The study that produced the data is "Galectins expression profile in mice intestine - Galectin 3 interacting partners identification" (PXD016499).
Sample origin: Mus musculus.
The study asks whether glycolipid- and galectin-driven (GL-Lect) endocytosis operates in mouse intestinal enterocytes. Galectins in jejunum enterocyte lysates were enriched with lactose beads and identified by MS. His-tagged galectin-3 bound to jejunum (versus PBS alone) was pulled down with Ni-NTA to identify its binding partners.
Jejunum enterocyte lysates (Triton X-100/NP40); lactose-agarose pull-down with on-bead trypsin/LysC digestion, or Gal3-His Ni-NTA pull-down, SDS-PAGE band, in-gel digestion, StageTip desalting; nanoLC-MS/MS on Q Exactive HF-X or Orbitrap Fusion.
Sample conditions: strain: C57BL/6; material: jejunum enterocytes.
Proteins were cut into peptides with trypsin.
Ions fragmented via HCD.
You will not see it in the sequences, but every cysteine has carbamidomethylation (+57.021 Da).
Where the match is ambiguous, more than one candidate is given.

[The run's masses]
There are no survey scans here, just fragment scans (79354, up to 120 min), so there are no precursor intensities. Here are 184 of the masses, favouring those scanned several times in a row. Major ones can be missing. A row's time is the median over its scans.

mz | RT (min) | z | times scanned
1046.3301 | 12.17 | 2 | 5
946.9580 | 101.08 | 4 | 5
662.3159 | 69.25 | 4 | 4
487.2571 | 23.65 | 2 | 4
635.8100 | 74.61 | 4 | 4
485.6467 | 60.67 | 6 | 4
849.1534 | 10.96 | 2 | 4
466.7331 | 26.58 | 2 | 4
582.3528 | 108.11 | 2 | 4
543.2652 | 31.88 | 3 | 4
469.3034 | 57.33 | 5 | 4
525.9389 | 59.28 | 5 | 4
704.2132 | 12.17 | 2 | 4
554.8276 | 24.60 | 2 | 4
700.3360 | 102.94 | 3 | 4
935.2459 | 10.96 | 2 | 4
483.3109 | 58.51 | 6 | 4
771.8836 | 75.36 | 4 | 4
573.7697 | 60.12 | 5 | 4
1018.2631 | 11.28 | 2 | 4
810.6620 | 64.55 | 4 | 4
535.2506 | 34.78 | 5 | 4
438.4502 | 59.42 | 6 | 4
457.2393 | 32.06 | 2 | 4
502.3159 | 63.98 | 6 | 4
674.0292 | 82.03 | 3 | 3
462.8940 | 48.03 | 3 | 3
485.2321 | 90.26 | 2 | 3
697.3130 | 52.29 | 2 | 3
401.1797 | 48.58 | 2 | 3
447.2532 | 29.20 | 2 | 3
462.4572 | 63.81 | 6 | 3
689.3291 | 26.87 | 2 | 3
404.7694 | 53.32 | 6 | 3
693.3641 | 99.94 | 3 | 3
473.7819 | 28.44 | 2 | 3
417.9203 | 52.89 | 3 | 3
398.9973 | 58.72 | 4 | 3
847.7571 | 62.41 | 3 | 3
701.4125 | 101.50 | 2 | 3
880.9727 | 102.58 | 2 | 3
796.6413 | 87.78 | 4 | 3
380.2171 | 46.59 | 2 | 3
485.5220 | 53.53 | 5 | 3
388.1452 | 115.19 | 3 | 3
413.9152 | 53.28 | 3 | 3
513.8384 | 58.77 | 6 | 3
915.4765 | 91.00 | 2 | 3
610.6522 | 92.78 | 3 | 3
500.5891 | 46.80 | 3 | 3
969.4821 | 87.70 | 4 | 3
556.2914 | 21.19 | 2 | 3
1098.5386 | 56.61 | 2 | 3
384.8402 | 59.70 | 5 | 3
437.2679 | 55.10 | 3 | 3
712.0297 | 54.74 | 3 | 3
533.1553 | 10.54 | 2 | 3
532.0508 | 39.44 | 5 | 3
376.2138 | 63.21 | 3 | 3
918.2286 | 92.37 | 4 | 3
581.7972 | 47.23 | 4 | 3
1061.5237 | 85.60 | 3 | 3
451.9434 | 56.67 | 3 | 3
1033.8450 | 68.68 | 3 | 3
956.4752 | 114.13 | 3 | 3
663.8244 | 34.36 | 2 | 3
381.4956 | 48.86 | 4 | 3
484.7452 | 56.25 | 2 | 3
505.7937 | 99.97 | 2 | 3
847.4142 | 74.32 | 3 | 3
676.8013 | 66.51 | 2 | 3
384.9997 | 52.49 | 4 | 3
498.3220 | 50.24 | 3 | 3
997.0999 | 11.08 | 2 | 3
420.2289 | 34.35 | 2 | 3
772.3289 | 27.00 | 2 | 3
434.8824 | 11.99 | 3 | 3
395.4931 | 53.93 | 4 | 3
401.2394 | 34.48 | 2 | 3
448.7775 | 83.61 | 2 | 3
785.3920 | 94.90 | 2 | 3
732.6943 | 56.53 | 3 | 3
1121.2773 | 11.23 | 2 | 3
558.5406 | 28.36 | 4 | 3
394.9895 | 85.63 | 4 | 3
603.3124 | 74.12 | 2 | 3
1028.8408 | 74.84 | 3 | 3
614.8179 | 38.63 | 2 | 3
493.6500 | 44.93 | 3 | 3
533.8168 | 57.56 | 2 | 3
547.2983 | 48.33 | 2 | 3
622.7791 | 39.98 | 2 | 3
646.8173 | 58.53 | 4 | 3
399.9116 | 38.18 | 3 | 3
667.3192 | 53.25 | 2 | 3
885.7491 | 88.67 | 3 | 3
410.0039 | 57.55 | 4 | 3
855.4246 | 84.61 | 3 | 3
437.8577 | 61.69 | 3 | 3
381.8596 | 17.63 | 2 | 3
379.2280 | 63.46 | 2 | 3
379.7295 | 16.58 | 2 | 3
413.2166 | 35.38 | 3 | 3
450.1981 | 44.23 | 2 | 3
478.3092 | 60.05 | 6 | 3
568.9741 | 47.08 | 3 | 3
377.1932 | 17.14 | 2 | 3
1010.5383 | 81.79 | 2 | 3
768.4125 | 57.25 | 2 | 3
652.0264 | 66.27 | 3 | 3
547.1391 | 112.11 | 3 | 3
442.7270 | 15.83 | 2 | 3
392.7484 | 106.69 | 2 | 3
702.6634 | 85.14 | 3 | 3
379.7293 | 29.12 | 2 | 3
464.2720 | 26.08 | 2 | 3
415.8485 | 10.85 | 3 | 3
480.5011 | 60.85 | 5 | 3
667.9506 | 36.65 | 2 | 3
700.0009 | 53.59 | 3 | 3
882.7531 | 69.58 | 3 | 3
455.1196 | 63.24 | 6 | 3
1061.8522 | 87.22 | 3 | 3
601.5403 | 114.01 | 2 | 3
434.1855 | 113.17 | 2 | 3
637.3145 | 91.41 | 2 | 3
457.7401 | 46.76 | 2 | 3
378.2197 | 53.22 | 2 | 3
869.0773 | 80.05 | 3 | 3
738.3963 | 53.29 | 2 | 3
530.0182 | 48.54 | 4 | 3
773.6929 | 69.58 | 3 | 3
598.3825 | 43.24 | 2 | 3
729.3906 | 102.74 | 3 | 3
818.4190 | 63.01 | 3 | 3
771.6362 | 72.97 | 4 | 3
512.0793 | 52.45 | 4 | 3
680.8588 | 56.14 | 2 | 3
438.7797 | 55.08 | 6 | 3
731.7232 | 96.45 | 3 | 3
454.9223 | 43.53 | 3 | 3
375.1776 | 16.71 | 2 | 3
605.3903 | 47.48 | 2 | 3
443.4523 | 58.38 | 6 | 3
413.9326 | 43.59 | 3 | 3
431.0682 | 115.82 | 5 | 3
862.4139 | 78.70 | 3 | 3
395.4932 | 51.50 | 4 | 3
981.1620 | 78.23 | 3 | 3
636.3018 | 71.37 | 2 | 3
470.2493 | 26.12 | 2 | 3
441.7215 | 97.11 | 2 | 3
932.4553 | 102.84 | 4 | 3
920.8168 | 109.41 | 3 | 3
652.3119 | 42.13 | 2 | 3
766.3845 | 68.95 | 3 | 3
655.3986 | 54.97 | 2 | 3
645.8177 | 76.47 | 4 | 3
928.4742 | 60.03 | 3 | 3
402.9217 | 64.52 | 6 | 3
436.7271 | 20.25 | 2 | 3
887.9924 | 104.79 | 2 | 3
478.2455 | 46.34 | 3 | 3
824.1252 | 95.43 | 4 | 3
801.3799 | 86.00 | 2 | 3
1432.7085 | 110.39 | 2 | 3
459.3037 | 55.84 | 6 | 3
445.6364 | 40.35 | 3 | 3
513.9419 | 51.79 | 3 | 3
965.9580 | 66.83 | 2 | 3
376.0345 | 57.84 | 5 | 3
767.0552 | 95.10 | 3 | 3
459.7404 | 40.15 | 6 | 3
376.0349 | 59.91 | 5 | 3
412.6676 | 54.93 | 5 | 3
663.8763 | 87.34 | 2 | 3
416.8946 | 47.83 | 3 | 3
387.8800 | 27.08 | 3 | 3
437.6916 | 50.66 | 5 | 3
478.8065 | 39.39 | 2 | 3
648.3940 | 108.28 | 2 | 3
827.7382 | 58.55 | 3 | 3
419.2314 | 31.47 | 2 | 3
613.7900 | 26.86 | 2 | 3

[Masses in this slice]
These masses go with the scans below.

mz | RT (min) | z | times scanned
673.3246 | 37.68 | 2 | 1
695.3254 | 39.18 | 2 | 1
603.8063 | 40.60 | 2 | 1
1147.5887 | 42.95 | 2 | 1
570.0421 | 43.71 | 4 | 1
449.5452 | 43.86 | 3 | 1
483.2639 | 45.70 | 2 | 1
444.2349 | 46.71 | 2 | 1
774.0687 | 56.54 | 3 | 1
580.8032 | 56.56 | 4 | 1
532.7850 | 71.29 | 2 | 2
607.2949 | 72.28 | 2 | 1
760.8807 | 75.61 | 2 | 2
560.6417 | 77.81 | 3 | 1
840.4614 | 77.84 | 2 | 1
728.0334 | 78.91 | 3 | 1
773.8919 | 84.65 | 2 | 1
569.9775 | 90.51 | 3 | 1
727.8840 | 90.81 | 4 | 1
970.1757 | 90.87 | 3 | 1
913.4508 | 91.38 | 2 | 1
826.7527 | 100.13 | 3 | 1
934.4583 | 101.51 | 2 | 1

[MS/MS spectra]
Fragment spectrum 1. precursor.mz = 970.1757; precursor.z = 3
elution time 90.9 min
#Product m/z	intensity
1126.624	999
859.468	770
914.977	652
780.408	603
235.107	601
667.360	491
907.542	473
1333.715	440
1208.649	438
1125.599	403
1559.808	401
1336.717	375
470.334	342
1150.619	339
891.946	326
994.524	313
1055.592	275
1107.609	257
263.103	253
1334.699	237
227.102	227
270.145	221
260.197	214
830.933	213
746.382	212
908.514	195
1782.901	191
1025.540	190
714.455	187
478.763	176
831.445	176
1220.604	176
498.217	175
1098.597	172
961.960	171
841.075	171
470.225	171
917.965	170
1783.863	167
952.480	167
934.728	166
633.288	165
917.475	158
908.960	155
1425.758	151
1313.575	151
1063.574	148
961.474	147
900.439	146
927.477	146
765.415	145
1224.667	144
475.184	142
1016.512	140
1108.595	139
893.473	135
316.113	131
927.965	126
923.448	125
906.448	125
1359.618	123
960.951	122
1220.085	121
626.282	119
Fragment annotation:
* 260.197 = y2
* 470.334 = y4
* 714.455 = y6
* 1063.574 = y9
* 1150.619 = y10
* 1782.901 = y15
* 891.946 = y15^2
* 927.477 = y16^2
* 1025.540 = y18^2
* 633.288 = b5
* 746.382 = b6
* 859.468 = b7
* 478.763 = b8^2
* 1055.592 = b9
* 1126.624 = b10
* 1016.512 = b18^2
* 1220.085 = b21^2
* 1336.717 = y23-18^2
* 1108.595 = b10-18
* 1334.699 = b12-18
* 914.977 = b16-17^2
Suggested sequence: FAREEIIPVAPEYDKSGEYPFPLIK (confident)

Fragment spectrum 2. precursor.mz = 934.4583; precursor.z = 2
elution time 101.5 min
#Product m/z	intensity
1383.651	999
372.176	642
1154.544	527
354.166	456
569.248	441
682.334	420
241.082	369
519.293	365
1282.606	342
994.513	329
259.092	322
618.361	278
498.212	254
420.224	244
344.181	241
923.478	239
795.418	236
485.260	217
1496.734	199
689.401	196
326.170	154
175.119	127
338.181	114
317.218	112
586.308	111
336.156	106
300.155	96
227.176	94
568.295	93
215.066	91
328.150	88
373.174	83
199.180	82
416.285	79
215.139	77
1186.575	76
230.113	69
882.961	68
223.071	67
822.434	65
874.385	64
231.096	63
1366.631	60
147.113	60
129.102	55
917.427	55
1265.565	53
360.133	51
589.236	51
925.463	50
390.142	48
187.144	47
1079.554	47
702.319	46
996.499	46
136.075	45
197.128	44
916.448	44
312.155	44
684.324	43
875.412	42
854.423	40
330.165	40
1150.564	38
Fragment annotation:
* 175.119 = y1
* 338.181 = y2
* 498.212 = y3
* 569.248 = y4
* 682.334 = y5
* 795.418 = y6
* 923.478 = y7
* 994.513 = y8
* 1154.544 = y9
* 1282.606 = y10
* 1383.651 = y11
* 1496.734 = y12
* 259.092 = b2
* 372.176 = b3
* 485.260 = b4
* 586.308 = b5
* 1186.575 = b10
* 1265.565 = y10-17
* 1366.631 = y11-17
* 241.082 = b2-18
* 354.166 = b3-18
* 568.295 = b5-18
* 231.096 = a2
* 344.181 = a3
* 187.144 = internal TL-28
* 197.128 = internal TL-18
* 199.180 = internal LI-28
* 215.139 = internal TL
* 227.176 = internal LI
* 230.113 = internal TQ
* 360.133 = internal QCA
* 390.142 = internal TQC
* 136.075 = immonium Y
Suggested sequence: [Acetyl]-DTLITQCAQILACYR (fairly confident)

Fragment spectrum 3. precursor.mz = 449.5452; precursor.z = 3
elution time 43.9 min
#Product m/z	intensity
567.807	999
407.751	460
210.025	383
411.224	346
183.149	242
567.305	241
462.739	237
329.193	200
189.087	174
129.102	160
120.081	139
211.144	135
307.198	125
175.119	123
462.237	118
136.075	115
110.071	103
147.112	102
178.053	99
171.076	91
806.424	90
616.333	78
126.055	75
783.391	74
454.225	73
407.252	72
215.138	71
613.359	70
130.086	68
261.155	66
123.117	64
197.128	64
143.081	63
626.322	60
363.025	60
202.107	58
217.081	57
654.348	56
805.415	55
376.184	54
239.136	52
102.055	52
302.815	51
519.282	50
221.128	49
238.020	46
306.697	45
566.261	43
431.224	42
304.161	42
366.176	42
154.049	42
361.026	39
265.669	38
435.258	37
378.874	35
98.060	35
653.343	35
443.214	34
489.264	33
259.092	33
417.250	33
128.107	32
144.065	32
Fragment annotation:
* 147.112 = y1
* 261.155 = y2
* 376.184 = y3
* 489.264 = y4
* 626.322 = y5
* 217.081 = b2
* 129.102 = y1-18
* 130.086 = y1-17
* 189.087 = a2
* 102.055 = immonium E
* 110.071 = immonium H
* 120.081 = immonium F
Suggested sequence: SEEEFVHIN[Deamidated]NK (leaning) or SEEEFVHINN[Deamidated]K (doubtful)
The peaks do not settle the modification site.

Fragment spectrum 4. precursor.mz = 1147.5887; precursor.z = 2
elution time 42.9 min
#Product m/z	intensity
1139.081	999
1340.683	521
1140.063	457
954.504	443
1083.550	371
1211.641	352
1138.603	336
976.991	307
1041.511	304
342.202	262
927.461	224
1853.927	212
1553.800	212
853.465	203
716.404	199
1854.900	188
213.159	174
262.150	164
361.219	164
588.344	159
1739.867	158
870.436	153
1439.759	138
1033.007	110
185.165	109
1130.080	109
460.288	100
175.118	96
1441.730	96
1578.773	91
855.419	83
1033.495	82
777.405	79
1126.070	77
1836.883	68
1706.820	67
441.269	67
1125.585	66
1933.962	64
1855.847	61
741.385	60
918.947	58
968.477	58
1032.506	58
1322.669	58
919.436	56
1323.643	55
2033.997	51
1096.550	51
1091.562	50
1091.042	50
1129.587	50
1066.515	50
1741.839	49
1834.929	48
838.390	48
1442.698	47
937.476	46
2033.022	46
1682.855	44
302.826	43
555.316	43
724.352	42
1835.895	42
Fragment annotation:
* 175.118 = y1
* 262.150 = y2
* 361.219 = y3
* 460.288 = y4
* 588.344 = y5
* 716.404 = y6
* 853.465 = y7
* 1439.759 = y12
* 1553.800 = y13
* 777.405 = y13^2
* 1682.855 = y14
* 1739.867 = y15
* 870.436 = y15^2
* 1853.927 = y16
* 927.461 = y16^2
* 976.991 = y17^2
* 1041.511 = y18^2
* 1091.042 = y19^2
* 213.159 = b2
* 342.202 = b3
* 441.269 = b4
* 555.316 = b5
* 741.385 = b7
* 855.419 = b8
* 954.504 = b9
* 1211.641 = b11
* 1340.683 = b12
* 1441.730 = b13
* 1578.773 = b14
* 1706.820 = b15
* 1933.962 = b17
* 2033.022 = b18
* 1835.895 = y16-18
* 1836.883 = y16-17
* 918.947 = y16-17^2
* 968.477 = y17-17^2
* 1032.506 = y18-18^2
* 1033.007 = y18-17^2
* 724.352 = b7-17
* 838.390 = b8-17
* 937.476 = b9-17
* 1066.515 = b10-17
* 1322.669 = b12-18
* 1323.643 = b12-17
* 185.165 = a2
* 1138.603 = precursor-18^2
* 1139.081 = precursor-17^2
Suggested sequence: LVEVNGENVEKETHQQVVSR (confident)

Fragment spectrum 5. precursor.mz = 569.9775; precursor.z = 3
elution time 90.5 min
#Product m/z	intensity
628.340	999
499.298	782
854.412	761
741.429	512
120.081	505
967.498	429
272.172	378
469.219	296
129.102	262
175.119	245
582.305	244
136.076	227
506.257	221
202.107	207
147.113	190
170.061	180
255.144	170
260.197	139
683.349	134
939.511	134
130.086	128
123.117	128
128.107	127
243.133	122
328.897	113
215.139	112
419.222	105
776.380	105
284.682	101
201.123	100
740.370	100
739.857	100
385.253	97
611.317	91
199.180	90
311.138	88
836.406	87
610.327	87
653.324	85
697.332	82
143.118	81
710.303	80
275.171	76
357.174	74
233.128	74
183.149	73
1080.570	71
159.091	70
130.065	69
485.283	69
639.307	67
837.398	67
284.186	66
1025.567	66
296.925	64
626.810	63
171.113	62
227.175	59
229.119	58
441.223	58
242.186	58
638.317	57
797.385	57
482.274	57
Fragment annotation:
* 175.119 = y1
* 272.172 = y2
* 385.253 = y3
* 499.298 = y4
* 628.340 = y5
* 741.429 = y6
* 1025.567 = y10
* 469.219 = b4
* 582.305 = b5
* 683.349 = b6
* 740.370 = b7
* 797.385 = b8
* 854.412 = b9
* 967.498 = b10
* 1080.570 = b11
* 255.144 = y2-17
* 482.274 = y4-17
* 610.327 = y5-18
* 611.317 = y5-17
* 836.406 = b9-18
* 653.324 = b13-18^2
* 233.128 = a2
* 441.223 = a4
* 143.118 = internal GL-28
* 171.113 = internal GL
* 199.180 = internal LL-28
* 215.139 = internal IT
* 227.175 = internal LL
* 243.133 = internal LE
* 357.174 = internal LEN
* 120.081 = immonium F
Suggested sequence: [Acetyl]-AFAHITGGGLLENIPR (leaning)

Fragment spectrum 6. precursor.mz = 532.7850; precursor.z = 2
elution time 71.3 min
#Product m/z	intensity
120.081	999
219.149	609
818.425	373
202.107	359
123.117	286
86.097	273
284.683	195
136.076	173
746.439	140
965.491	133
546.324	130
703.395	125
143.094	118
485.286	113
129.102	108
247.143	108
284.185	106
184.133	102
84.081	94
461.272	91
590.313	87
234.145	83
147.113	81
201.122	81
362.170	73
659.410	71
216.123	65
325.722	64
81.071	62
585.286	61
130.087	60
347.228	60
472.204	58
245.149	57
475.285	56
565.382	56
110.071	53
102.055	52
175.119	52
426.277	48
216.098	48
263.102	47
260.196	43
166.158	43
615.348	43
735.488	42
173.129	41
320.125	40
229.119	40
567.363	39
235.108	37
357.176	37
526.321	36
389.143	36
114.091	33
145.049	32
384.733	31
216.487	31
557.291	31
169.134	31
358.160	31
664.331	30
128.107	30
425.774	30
Fragment annotation:
* 147.113 = y1
* 234.145 = y2
* 347.228 = y3
* 461.272 = y4
* 590.313 = y5
* 703.395 = y6
* 818.425 = y7
* 965.491 = y8
* 247.143 = b2
* 362.170 = b3
* 129.102 = y1-18
* 130.087 = y1-17
* 219.149 = a2
* 173.129 = internal LS-28
* 201.122 = internal LS
* 229.119 = internal DL
* 235.108 = internal FD-28
* 263.102 = internal FD
* 357.176 = internal LEN
* 358.160 = internal DLE
* 472.204 = internal DLEN
* 84.081 = immonium K-17
* 86.097 = immonium L/I
* 102.055 = immonium E
* 120.081 = immonium F
Suggested sequence: VFDLENLSK (confident)

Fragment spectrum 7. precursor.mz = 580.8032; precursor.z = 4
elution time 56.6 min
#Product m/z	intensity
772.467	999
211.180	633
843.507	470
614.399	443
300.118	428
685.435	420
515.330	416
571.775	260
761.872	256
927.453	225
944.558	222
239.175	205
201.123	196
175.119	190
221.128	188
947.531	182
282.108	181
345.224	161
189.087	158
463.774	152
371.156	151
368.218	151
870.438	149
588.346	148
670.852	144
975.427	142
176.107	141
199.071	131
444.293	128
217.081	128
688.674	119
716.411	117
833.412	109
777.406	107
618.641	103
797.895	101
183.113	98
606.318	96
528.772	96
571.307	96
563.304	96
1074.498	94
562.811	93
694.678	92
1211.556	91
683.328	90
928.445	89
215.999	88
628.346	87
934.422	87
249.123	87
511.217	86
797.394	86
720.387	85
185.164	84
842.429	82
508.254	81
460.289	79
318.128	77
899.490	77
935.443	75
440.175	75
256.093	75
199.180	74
Against scan 4, the neutral mass is about 26.02 Da heavier. The peaks in common include scan 4's y1, y4, y5, y6, y13^2, y15^2 and y16^2. Shifted by that mass: that scan's b2 to 239.175, b3 to 368.218.
Fragment annotation:
* 175.119 = y1
* 460.289 = y4
* 588.346 = y5
* 716.411 = y6
* 670.852 = y11^2
* 720.387 = y12^2
* 777.406 = y13^2
* 870.438 = y15^2
* 927.453 = y16^2
* 618.641 = y16^3
* 694.678 = y18^3
* 239.175 = b2
* 368.218 = b3
* 833.412 = y14-17^2
* 211.180 = a2
Suggested sequence: [Delta:H(2)C(2)]-LVEVNGENVEKETHQQVVSR (leaning)

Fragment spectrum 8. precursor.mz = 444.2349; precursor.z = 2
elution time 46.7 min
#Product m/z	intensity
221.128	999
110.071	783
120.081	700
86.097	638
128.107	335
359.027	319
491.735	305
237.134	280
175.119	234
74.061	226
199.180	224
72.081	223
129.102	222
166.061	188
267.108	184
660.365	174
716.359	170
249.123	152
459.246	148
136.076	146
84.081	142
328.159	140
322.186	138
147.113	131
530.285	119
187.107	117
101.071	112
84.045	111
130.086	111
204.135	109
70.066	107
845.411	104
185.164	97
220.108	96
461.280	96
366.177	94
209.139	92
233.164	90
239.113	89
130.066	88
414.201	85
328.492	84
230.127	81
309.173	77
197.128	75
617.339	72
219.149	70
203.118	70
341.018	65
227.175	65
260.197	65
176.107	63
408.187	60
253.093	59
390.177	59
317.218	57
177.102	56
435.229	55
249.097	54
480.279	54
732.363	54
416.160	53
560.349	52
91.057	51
Fragment annotation:
* 147.113 = y1
* 204.135 = y2
* 317.218 = y3
* 480.279 = y4
* 617.339 = y5
* 309.173 = y5^2
* 732.363 = y6
* 408.187 = b3
* 129.102 = y1-18
* 130.086 = y1-17
* 187.107 = y2-17
* 390.177 = b3-18
* 128.107 = a1
* 435.229 = precursor-18^2
* 84.081 = immonium K-17
* 86.097 = immonium L/I
* 110.071 = immonium H
* 136.076 = immonium Y
Suggested sequence: [Acetyl]-IDHYLGK (leaning)

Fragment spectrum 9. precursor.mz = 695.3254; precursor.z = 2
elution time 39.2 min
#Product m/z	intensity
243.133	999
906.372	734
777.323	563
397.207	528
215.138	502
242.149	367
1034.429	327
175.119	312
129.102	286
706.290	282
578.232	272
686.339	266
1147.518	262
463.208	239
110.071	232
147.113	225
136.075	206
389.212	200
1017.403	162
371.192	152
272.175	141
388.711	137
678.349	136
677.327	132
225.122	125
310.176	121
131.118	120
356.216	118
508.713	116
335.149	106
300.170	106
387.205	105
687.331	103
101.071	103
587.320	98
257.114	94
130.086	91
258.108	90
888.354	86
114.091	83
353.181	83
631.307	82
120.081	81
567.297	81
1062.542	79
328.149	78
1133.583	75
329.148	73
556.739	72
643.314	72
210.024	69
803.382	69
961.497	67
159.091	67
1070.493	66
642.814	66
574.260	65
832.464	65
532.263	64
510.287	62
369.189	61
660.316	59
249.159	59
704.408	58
Fragment annotation:
* 175.119 = y1
* 335.149 = y2
* 463.208 = y3
* 578.232 = y4
* 706.290 = y5
* 777.323 = y6
* 906.372 = y7
* 1034.429 = y8
* 1147.518 = y9
* 574.260 = y9^2
* 243.133 = b2
* 356.216 = b3
* 888.354 = y7-18
* 1017.403 = y8-17
* 508.713 = y8-18^2
* 225.122 = b2-18
* 215.138 = a2
* 242.149 = internal LQ
* 258.108 = internal QE
* 353.181 = internal ELQ-18
* 371.192 = internal ELQ
* 101.071 = immonium Q
Suggested sequence: LELQEAQDQCR (confident)

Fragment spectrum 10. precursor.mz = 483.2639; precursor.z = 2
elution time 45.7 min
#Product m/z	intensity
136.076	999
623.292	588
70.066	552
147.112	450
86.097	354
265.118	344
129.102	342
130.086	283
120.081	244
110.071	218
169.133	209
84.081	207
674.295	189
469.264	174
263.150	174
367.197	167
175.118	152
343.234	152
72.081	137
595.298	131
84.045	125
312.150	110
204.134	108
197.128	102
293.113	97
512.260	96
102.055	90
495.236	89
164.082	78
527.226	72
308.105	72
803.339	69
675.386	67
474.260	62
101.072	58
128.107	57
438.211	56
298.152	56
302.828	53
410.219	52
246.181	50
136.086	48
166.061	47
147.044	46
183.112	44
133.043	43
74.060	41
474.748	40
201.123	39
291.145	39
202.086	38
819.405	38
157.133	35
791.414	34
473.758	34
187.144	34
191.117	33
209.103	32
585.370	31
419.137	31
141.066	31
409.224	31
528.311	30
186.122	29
Fragment annotation:
* 147.112 = y1
* 343.234 = y3
* 141.066 = b1
* 495.236 = b4
* 623.292 = b5
* 129.102 = y1-18
* 130.086 = y1-17
* 595.298 = a5
* 474.260 = precursor-18^2
* 474.748 = precursor-17^2
* 70.066 = immonium P
* 72.081 = immonium V
* 84.045 = immonium Q-17
* 84.081 = immonium K-17
* 101.072 = immonium Q
Suggested sequence: [Delta:H(2)C(2)]-NWAPQVPK (tentative)

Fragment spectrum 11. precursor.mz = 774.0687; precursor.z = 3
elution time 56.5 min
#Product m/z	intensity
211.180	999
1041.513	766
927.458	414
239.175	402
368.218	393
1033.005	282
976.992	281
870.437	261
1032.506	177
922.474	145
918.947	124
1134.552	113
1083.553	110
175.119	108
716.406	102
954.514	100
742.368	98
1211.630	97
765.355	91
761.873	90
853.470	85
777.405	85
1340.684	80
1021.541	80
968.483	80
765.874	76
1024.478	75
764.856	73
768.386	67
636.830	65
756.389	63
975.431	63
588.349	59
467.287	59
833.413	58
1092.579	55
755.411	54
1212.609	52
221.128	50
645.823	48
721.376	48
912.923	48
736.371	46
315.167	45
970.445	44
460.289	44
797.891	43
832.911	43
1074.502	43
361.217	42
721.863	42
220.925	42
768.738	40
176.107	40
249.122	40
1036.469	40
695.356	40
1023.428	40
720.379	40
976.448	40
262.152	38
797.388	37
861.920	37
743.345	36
Relative to scan 4, this peptide measures about 26.02 Da heavier. The peaks in common include scan 4's y5, y6, y7, y13^2, y15^2, y16^2, y17^2 and y18^2. Shifted by that mass: scan 4's b2 to 239.175, b3 to 368.218, b4 to 467.287.
Fragment annotation:
* 175.119 = y1
* 262.152 = y2
* 361.217 = y3
* 460.289 = y4
* 588.349 = y5
* 716.406 = y6
* 853.470 = y7
* 954.514 = y8
* 1083.553 = y9
* 1340.684 = y11
* 720.379 = y12^2
* 777.405 = y13^2
* 870.437 = y15^2
* 927.458 = y16^2
* 976.992 = y17^2
* 1041.513 = y18^2
* 239.175 = b2
* 368.218 = b3
* 467.287 = b4
* 832.911 = y14-18^2
* 833.413 = y14-17^2
* 861.920 = y15-17^2
* 918.947 = y16-17^2
* 968.483 = y17-17^2
* 1032.506 = y18-18^2
* 1033.005 = y18-17^2
* 211.180 = a2
* 768.386 = precursor-17^3
Suggested sequence: [Delta:H(2)C(2)]-LVEVNGENVEKETHQQVVSR (fairly confident)

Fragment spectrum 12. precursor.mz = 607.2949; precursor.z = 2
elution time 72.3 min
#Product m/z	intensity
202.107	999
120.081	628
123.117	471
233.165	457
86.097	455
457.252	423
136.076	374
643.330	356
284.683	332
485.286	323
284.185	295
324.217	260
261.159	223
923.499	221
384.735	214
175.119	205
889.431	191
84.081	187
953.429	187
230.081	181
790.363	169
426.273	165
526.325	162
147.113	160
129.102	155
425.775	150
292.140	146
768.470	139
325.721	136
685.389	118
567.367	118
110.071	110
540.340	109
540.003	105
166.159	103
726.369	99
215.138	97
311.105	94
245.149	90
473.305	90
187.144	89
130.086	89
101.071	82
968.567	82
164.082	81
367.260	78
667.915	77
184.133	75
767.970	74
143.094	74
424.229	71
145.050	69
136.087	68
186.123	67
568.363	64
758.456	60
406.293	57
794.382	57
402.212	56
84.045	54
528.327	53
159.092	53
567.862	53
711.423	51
Fragment annotation:
* 175.119 = y1
* 457.252 = y4
* 643.330 = y5
* 790.363 = y6
* 953.429 = y7
* 261.159 = b2
* 726.369 = y6-64
* 889.431 = y7-64
* 233.165 = a2
* 86.097 = immonium L/I
* 120.081 = immonium F
* 136.076 = immonium Y
* 159.092 = immonium W
Suggested sequence: FLYM[Oxidation]WPNAR (confident)

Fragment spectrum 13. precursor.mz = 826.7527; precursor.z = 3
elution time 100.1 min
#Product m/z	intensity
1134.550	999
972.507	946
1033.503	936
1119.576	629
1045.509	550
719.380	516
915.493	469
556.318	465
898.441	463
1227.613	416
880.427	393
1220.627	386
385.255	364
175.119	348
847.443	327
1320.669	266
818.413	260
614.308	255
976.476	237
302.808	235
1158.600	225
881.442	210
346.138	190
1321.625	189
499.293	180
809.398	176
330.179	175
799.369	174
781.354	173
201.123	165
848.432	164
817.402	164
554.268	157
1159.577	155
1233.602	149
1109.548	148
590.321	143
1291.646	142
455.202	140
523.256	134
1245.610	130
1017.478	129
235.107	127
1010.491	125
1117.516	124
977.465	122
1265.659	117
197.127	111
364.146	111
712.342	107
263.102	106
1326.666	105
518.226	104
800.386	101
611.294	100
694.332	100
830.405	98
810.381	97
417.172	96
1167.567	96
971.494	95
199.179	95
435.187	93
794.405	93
Fragment annotation:
* 175.119 = y1
* 385.255 = y3
* 499.293 = y4
* 556.318 = y5
* 719.380 = y6
* 847.443 = y7
* 976.476 = y8
* 1033.503 = y9
* 1134.550 = y10
* 1233.602 = y11
* 1320.669 = y12
* 455.202 = b3
* 554.268 = b4
* 611.294 = b5
* 712.342 = b6
* 799.369 = b7
* 898.441 = b8
* 1045.509 = b9
* 523.256 = b9^2
* 1158.600 = b10
* 1245.610 = b11
* 880.427 = b16^2
* 830.405 = y7-17
* 1117.516 = y10-17
* 694.332 = b6-18
* 781.354 = b7-18
* 1227.613 = b11-18
* 614.308 = b11-18^2
* 1326.666 = b12-18
* 201.123 = internal LS
Suggested sequence: [Acetyl]-FQHVGTSVFLSVTGEQYGNPIR (tentative)

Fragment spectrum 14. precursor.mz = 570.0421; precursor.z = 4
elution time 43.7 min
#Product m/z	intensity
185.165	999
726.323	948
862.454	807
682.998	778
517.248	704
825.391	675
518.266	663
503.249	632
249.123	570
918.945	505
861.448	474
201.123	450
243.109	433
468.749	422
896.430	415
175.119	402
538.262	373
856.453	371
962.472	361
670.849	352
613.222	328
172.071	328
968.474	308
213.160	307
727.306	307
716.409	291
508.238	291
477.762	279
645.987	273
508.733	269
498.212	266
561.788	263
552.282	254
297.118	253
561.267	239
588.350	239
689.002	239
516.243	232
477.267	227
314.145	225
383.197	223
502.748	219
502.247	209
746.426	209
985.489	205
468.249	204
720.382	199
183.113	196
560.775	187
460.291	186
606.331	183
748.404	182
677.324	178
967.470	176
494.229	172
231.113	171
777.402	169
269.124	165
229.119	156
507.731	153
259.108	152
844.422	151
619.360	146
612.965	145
Compared with scan 4, the neutral mass is about 17.02 Da lighter. The peaks in common include that scan's b2, y1, y4, y5, y6 and y13^2. Moved by the same mass, divided by the ion's charge: that scan's y16^2 to 918.945, y17^2 to 968.474.
Fragment annotation:
* 175.119 = y1
* 460.291 = y4
* 588.350 = y5
* 716.409 = y6
* 477.762 = y8^2
* 606.331 = y10^2
* 670.849 = y11^2
* 720.382 = y12^2
* 777.402 = y13^2
* 918.945 = y16^2
* 612.965 = y16^3
* 968.474 = y17^2
* 645.987 = y17^3
* 689.002 = y18^3
* 213.160 = b2
* 468.749 = y8-18^2
* 185.165 = a2
Suggested sequence: LVEVN[Ammonia-loss]GENVEKETHQQVVSR (tentative) or LVEVNGEN[Ammonia-loss]VEKETHQQVVSR (doubtful)
The peaks do not settle the modification site.

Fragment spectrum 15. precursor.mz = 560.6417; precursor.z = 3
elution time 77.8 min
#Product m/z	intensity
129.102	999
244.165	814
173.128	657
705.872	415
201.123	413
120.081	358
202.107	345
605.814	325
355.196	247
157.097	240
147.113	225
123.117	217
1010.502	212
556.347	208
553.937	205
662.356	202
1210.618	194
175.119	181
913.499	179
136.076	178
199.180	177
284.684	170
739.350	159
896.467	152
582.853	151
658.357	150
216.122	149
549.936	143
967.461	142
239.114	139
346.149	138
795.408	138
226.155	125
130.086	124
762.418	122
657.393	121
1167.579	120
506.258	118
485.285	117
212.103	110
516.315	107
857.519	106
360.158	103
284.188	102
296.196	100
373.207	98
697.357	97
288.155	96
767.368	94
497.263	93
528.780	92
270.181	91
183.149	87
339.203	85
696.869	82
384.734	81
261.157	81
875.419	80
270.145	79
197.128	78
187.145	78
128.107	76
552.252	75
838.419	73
Fragment annotation:
* 147.113 = y1
* 244.165 = y2
* 373.207 = y3
* 658.357 = y5
* 795.408 = y6
* 896.467 = y7
* 1010.502 = y8
* 1210.618 = y10
* 605.814 = y10^2
* 662.356 = y11^2
* 705.872 = y12^2
* 762.418 = y13^2
* 157.097 = b2
* 270.181 = b3
* 130.086 = y1-17
* 226.155 = y2-18
* 355.196 = y3-18
* 696.869 = y12-18^2
* 697.357 = y12-17^2
* 339.203 = b4-18
* 129.102 = a2
* 173.128 = internal IS-28
* 201.123 = internal IS
* 239.114 = internal TH
* 270.145 = internal SLS-18
* 288.155 = internal SLS
Suggested sequence: GVISLSLNTHWVEPK (confident)

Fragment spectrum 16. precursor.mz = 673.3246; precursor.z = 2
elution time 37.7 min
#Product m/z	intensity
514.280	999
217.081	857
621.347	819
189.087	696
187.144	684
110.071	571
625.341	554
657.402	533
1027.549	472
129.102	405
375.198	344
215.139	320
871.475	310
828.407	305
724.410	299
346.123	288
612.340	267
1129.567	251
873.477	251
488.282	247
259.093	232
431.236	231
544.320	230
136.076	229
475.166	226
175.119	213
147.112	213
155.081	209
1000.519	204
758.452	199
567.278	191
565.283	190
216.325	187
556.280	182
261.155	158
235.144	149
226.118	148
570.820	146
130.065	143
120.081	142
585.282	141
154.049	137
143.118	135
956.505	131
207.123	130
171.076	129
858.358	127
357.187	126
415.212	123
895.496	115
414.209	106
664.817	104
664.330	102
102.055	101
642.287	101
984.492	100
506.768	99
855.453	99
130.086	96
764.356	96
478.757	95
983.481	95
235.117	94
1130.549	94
Fragment annotation:
* 147.112 = y1
* 261.155 = y2
* 375.198 = y3
* 488.282 = y4
* 625.341 = y5
* 724.410 = y6
* 871.475 = y7
* 1000.519 = y8
* 1129.567 = y9
* 565.283 = y9^2
* 217.081 = b2
* 346.123 = b3
* 475.166 = b4
* 858.358 = b7
* 129.102 = y1-18
* 130.086 = y1-17
* 357.187 = y3-18
* 556.280 = y9-18^2
* 189.087 = a2
* 102.055 = immonium E
* 110.071 = immonium H
* 120.081 = immonium F
Suggested sequence: SEEEFVHINNK (confident)

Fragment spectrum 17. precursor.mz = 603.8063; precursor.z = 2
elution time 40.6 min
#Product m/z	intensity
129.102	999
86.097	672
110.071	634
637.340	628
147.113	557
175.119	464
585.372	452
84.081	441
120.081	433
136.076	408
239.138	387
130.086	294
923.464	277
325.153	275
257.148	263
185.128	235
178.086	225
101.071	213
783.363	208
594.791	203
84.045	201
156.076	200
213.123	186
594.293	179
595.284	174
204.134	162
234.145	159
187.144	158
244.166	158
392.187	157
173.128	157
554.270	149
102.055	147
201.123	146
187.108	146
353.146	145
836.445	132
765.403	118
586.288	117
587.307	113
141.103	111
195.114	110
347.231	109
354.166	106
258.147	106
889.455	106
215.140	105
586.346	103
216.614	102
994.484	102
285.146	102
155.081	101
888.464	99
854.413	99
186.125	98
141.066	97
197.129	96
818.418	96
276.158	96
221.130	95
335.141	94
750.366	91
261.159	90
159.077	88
Fragment annotation: none
Suggested sequence: no confident match

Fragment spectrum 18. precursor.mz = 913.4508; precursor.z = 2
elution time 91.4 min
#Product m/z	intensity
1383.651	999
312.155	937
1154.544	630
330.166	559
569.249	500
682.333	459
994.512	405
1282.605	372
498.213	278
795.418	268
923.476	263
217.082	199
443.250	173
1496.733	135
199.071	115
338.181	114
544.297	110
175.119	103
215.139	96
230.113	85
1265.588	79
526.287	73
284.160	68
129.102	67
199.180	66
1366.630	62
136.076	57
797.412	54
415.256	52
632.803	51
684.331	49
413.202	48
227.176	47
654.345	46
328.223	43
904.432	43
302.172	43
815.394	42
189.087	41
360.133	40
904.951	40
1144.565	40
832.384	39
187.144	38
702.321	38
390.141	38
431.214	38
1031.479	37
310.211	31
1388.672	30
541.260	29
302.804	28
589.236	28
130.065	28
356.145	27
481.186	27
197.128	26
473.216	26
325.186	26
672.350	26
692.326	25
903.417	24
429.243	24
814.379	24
Against scan 2, the neutral mass is about 42.02 Da lighter. Recurring here: scan 2's y5, y6, y7, y8, y9, y10, y11 and y12. Shifted by that mass: that scan's b2 to 217.082, b3 to 330.166, b4 to 443.250, b5 to 544.297, b10 to 1144.565.
Fragment annotation:
* 175.119 = y1
* 338.181 = y2
* 498.213 = y3
* 569.249 = y4
* 682.333 = y5
* 795.418 = y6
* 923.476 = y7
* 994.512 = y8
* 1154.544 = y9
* 1282.605 = y10
* 1383.651 = y11
* 692.326 = y11^2
* 1496.733 = y12
* 217.082 = b2
* 330.166 = b3
* 443.250 = b4
* 544.297 = b5
* 672.350 = b6
* 832.384 = b7
* 903.417 = b8
* 1031.479 = b9
* 1144.565 = b10
* 481.186 = y3-17
* 1366.630 = y11-17
* 199.071 = b2-18
* 312.155 = b3-18
* 526.287 = b5-18
* 654.345 = b6-18
* 814.379 = b7-18
* 189.087 = a2
* 302.172 = a3
* 415.256 = a4
* 187.144 = internal TL-28
* 197.128 = internal TL-18
* 199.180 = internal LI-28
* 215.139 = internal TL
* 227.176 = internal LI
* 230.113 = internal TQ
* 310.211 = internal TLI-18
* 328.223 = internal TLI
* 360.133 = internal QCA
* 390.141 = internal TQC
* 473.216 = internal CAQI
* 136.076 = immonium Y
Suggested sequence: DTLITQCAQILACYR (confident)

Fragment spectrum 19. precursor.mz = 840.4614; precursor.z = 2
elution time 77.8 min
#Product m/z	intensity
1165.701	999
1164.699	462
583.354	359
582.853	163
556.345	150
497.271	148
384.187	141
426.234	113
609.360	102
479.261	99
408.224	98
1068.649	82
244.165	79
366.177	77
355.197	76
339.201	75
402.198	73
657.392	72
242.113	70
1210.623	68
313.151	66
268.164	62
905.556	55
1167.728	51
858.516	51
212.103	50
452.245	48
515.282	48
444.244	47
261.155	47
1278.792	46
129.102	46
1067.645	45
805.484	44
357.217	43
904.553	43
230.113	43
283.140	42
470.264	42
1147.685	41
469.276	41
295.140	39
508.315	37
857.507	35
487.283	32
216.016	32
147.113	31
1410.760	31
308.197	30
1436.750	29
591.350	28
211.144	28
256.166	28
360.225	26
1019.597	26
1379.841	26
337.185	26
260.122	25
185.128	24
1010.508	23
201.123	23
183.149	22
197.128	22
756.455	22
The same neutral mass as scan 15, at another charge and at about the same time. The peaks in common include that scan's y1, y2, y8 and y10.
Fragment annotation:
* 147.113 = y1
* 244.165 = y2
* 1010.508 = y8
* 1210.623 = y10
* 1410.760 = y12
* 357.217 = b4
* 1436.750 = b13
* 355.197 = y3-18
* 339.201 = b4-18
* 129.102 = a2
Suggested sequence: GVISLSLNTHWVEPK (fairly confident)
Probable co-eluting peptide: AASATLPPITVTPVVNK, 2+, precursor 839.99. Ions: b3 230.113, y2 261.155, y3 360.225, b5 402.198, b6 515.282, y5 556.345, y6 657.392, y8 857.507, y10 1067.645, y11 1164.699

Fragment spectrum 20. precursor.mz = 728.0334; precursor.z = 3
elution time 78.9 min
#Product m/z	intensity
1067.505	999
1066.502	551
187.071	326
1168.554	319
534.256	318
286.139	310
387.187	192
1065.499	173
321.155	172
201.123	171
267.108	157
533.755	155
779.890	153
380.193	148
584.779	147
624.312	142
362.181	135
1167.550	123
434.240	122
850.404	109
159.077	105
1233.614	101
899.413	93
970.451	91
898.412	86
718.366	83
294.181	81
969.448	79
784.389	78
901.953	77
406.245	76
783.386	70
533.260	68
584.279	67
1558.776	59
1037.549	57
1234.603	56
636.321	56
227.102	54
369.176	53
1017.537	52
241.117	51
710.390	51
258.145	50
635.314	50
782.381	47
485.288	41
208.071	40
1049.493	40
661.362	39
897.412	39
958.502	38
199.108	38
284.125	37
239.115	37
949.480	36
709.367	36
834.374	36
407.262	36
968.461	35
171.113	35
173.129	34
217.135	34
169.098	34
Fragment annotation:
* 661.362 = y5
* 1017.537 = y8
* 1233.614 = y10
* 1558.776 = y13
* 779.890 = y13^2
* 901.953 = y15^2
* 958.502 = y16^2
* 267.108 = b2
* 380.193 = b3
* 624.312 = b5
* 850.404 = b7
* 949.480 = b8
* 201.123 = y2-17
* 362.181 = b3-18
* 239.115 = a2
Suggested sequence: HEIPFPEVSEDQLKEWAK (fairly confident)

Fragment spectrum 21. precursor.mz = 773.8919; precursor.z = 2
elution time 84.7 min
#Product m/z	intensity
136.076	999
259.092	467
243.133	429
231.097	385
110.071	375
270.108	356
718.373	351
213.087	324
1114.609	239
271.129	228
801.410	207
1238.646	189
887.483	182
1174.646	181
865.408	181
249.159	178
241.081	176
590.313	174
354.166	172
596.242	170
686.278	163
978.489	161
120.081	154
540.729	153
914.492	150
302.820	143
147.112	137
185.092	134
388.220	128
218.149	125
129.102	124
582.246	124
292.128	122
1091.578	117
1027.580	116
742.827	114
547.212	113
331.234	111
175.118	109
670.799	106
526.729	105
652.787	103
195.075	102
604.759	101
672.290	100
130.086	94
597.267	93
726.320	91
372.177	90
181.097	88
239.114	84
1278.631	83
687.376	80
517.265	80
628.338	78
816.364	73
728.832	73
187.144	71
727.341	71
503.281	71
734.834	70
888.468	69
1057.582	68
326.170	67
Fragment annotation:
* 147.112 = y1
* 388.220 = y4
* 517.265 = y5
* 687.376 = y7
* 887.483 = y9
* 1057.582 = y11
* 1114.609 = y12
* 213.087 = b2
* 270.108 = b3
* 547.212 = b6
* 129.102 = y1-18
* 130.086 = y1-17
* 195.075 = b2-18
* 185.092 = a2
* 292.128 = internal AGY
* 136.076 = immonium Y
Suggested sequence: [Delta:H(2)C(2)]-DAGYGGISLAVEGPSK (fairly confident)

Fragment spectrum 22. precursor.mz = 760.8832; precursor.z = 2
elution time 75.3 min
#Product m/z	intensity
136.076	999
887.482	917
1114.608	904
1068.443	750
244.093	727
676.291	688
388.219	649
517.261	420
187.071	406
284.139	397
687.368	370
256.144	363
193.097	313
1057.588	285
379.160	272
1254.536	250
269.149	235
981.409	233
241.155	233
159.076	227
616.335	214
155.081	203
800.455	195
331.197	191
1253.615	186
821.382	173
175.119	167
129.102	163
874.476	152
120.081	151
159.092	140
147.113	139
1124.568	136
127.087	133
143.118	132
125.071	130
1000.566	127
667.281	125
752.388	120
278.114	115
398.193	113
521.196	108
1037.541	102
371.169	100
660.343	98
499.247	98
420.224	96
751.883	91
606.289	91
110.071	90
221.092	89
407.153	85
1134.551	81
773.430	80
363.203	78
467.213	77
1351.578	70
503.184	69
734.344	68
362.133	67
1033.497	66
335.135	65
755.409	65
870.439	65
Relative to scan 21, the neutral mass is about 26.02 Da lighter. Recurring here: scan 21's y1, y4, y5, y7, y9, y11 and y12. Moved by the same mass: scan 21's b2 to 187.071, b3 to 244.093, b6 to 521.196.
Fragment annotation:
* 147.113 = y1
* 331.197 = y3
* 388.219 = y4
* 517.261 = y5
* 616.335 = y6
* 687.368 = y7
* 800.455 = y8
* 887.482 = y9
* 1000.566 = y10
* 1057.588 = y11
* 1114.608 = y12
* 187.071 = b2
* 244.093 = b3
* 407.153 = b4
* 521.196 = b6
* 129.102 = y1-18
* 499.247 = y5-18
* 503.184 = b6-18
* 159.076 = a2
* 379.160 = a4
* 751.883 = precursor-18^2
* 127.087 = internal GP-28
* 155.081 = internal GP
* 193.097 = internal GY-28
* 221.092 = internal GY
* 278.114 = internal GYG
* 335.135 = internal GYGG
* 136.076 = immonium Y
* 752.388 = precursor-18^2 iso1
Suggested sequence: DAGYGGISLAVEGPSK (confident)

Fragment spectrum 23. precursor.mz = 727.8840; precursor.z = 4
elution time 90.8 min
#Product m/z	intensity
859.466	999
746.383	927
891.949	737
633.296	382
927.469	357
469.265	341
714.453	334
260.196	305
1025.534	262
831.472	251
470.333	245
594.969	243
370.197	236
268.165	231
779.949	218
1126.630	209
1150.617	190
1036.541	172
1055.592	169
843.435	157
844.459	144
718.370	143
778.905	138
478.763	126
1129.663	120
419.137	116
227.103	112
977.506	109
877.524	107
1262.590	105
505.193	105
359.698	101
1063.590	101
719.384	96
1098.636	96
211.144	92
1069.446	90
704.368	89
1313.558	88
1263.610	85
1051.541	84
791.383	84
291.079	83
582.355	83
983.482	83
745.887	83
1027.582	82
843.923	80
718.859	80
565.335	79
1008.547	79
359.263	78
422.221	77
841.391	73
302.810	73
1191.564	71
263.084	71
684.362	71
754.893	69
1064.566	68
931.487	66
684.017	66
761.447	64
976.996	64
Same neutral mass as scan 1, in a different charge state and at about the same time. Recurring here: scan 1's y2, y4, y6, y9, y10, y15^2, y16^2 and y18^2.
Fragment annotation:
* 260.196 = y2
* 470.333 = y4
* 714.453 = y6
* 877.524 = y7
* 1063.590 = y9
* 1150.617 = y10
* 778.905 = y13^2
* 843.435 = y14^2
* 891.949 = y15^2
* 594.969 = y15^3
* 927.469 = y16^2
* 976.996 = y17^2
* 1025.534 = y18^2
* 684.017 = y18^3
* 633.296 = b5
* 746.383 = b6
* 859.466 = b7
* 478.763 = b8^2
* 1055.592 = b9
* 1126.630 = b10
* 831.472 = a7
* 1098.636 = a10
* 211.144 = internal IP
* 227.103 = internal PE
* 268.165 = internal PVA
* 505.193 = internal PEYD
* 977.506 = y17^2 iso1
Suggested sequence: FAREEIIPVAPEYDKSGEYPFPLIK (confident)

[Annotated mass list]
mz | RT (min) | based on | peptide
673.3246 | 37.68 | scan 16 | SEEEFVHINNK
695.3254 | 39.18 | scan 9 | LELQEAQDQCR
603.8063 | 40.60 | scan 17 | unassigned
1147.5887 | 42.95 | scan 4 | LVEVNGENVEKETHQQVVSR
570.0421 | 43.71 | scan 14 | LVEVN[Ammonia-loss]GENVEKETHQQVVSR (uncertain)
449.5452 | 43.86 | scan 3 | SEEEFVHIN[Deamidated]NK (site uncertain)
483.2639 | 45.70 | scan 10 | [Delta:H(2)C(2)]-NWAPQVPK (only a guess)
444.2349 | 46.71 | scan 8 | [Acetyl]-IDHYLGK (uncertain)
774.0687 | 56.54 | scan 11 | [Delta:H(2)C(2)]-LVEVNGENVEKETHQQVVSR
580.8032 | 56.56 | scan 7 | [Delta:H(2)C(2)]-LVEVNGENVEKETHQQVVSR (uncertain)
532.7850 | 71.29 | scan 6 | VFDLENLSK
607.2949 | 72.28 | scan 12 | FLYM[Oxidation]WPNAR
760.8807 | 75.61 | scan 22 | DAGYGGISLAVEGPSK
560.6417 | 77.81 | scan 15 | GVISLSLNTHWVEPK
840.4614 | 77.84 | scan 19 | GVISLSLNTHWVEPK
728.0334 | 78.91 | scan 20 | HEIPFPEVSEDQLKEWAK
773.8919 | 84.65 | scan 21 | [Delta:H(2)C(2)]-DAGYGGISLAVEGPSK
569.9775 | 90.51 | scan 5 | [Acetyl]-AFAHITGGGLLENIPR (uncertain)
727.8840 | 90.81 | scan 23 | FAREEIIPVAPEYDKSGEYPFPLIK
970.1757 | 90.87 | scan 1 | FAREEIIPVAPEYDKSGEYPFPLIK
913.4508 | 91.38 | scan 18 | DTLITQCAQILACYR
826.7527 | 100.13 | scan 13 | [Acetyl]-FQHVGTSVFLSVTGEQYGNPIR (uncertain)
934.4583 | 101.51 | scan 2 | [Acetyl]-DTLITQCAQILACYR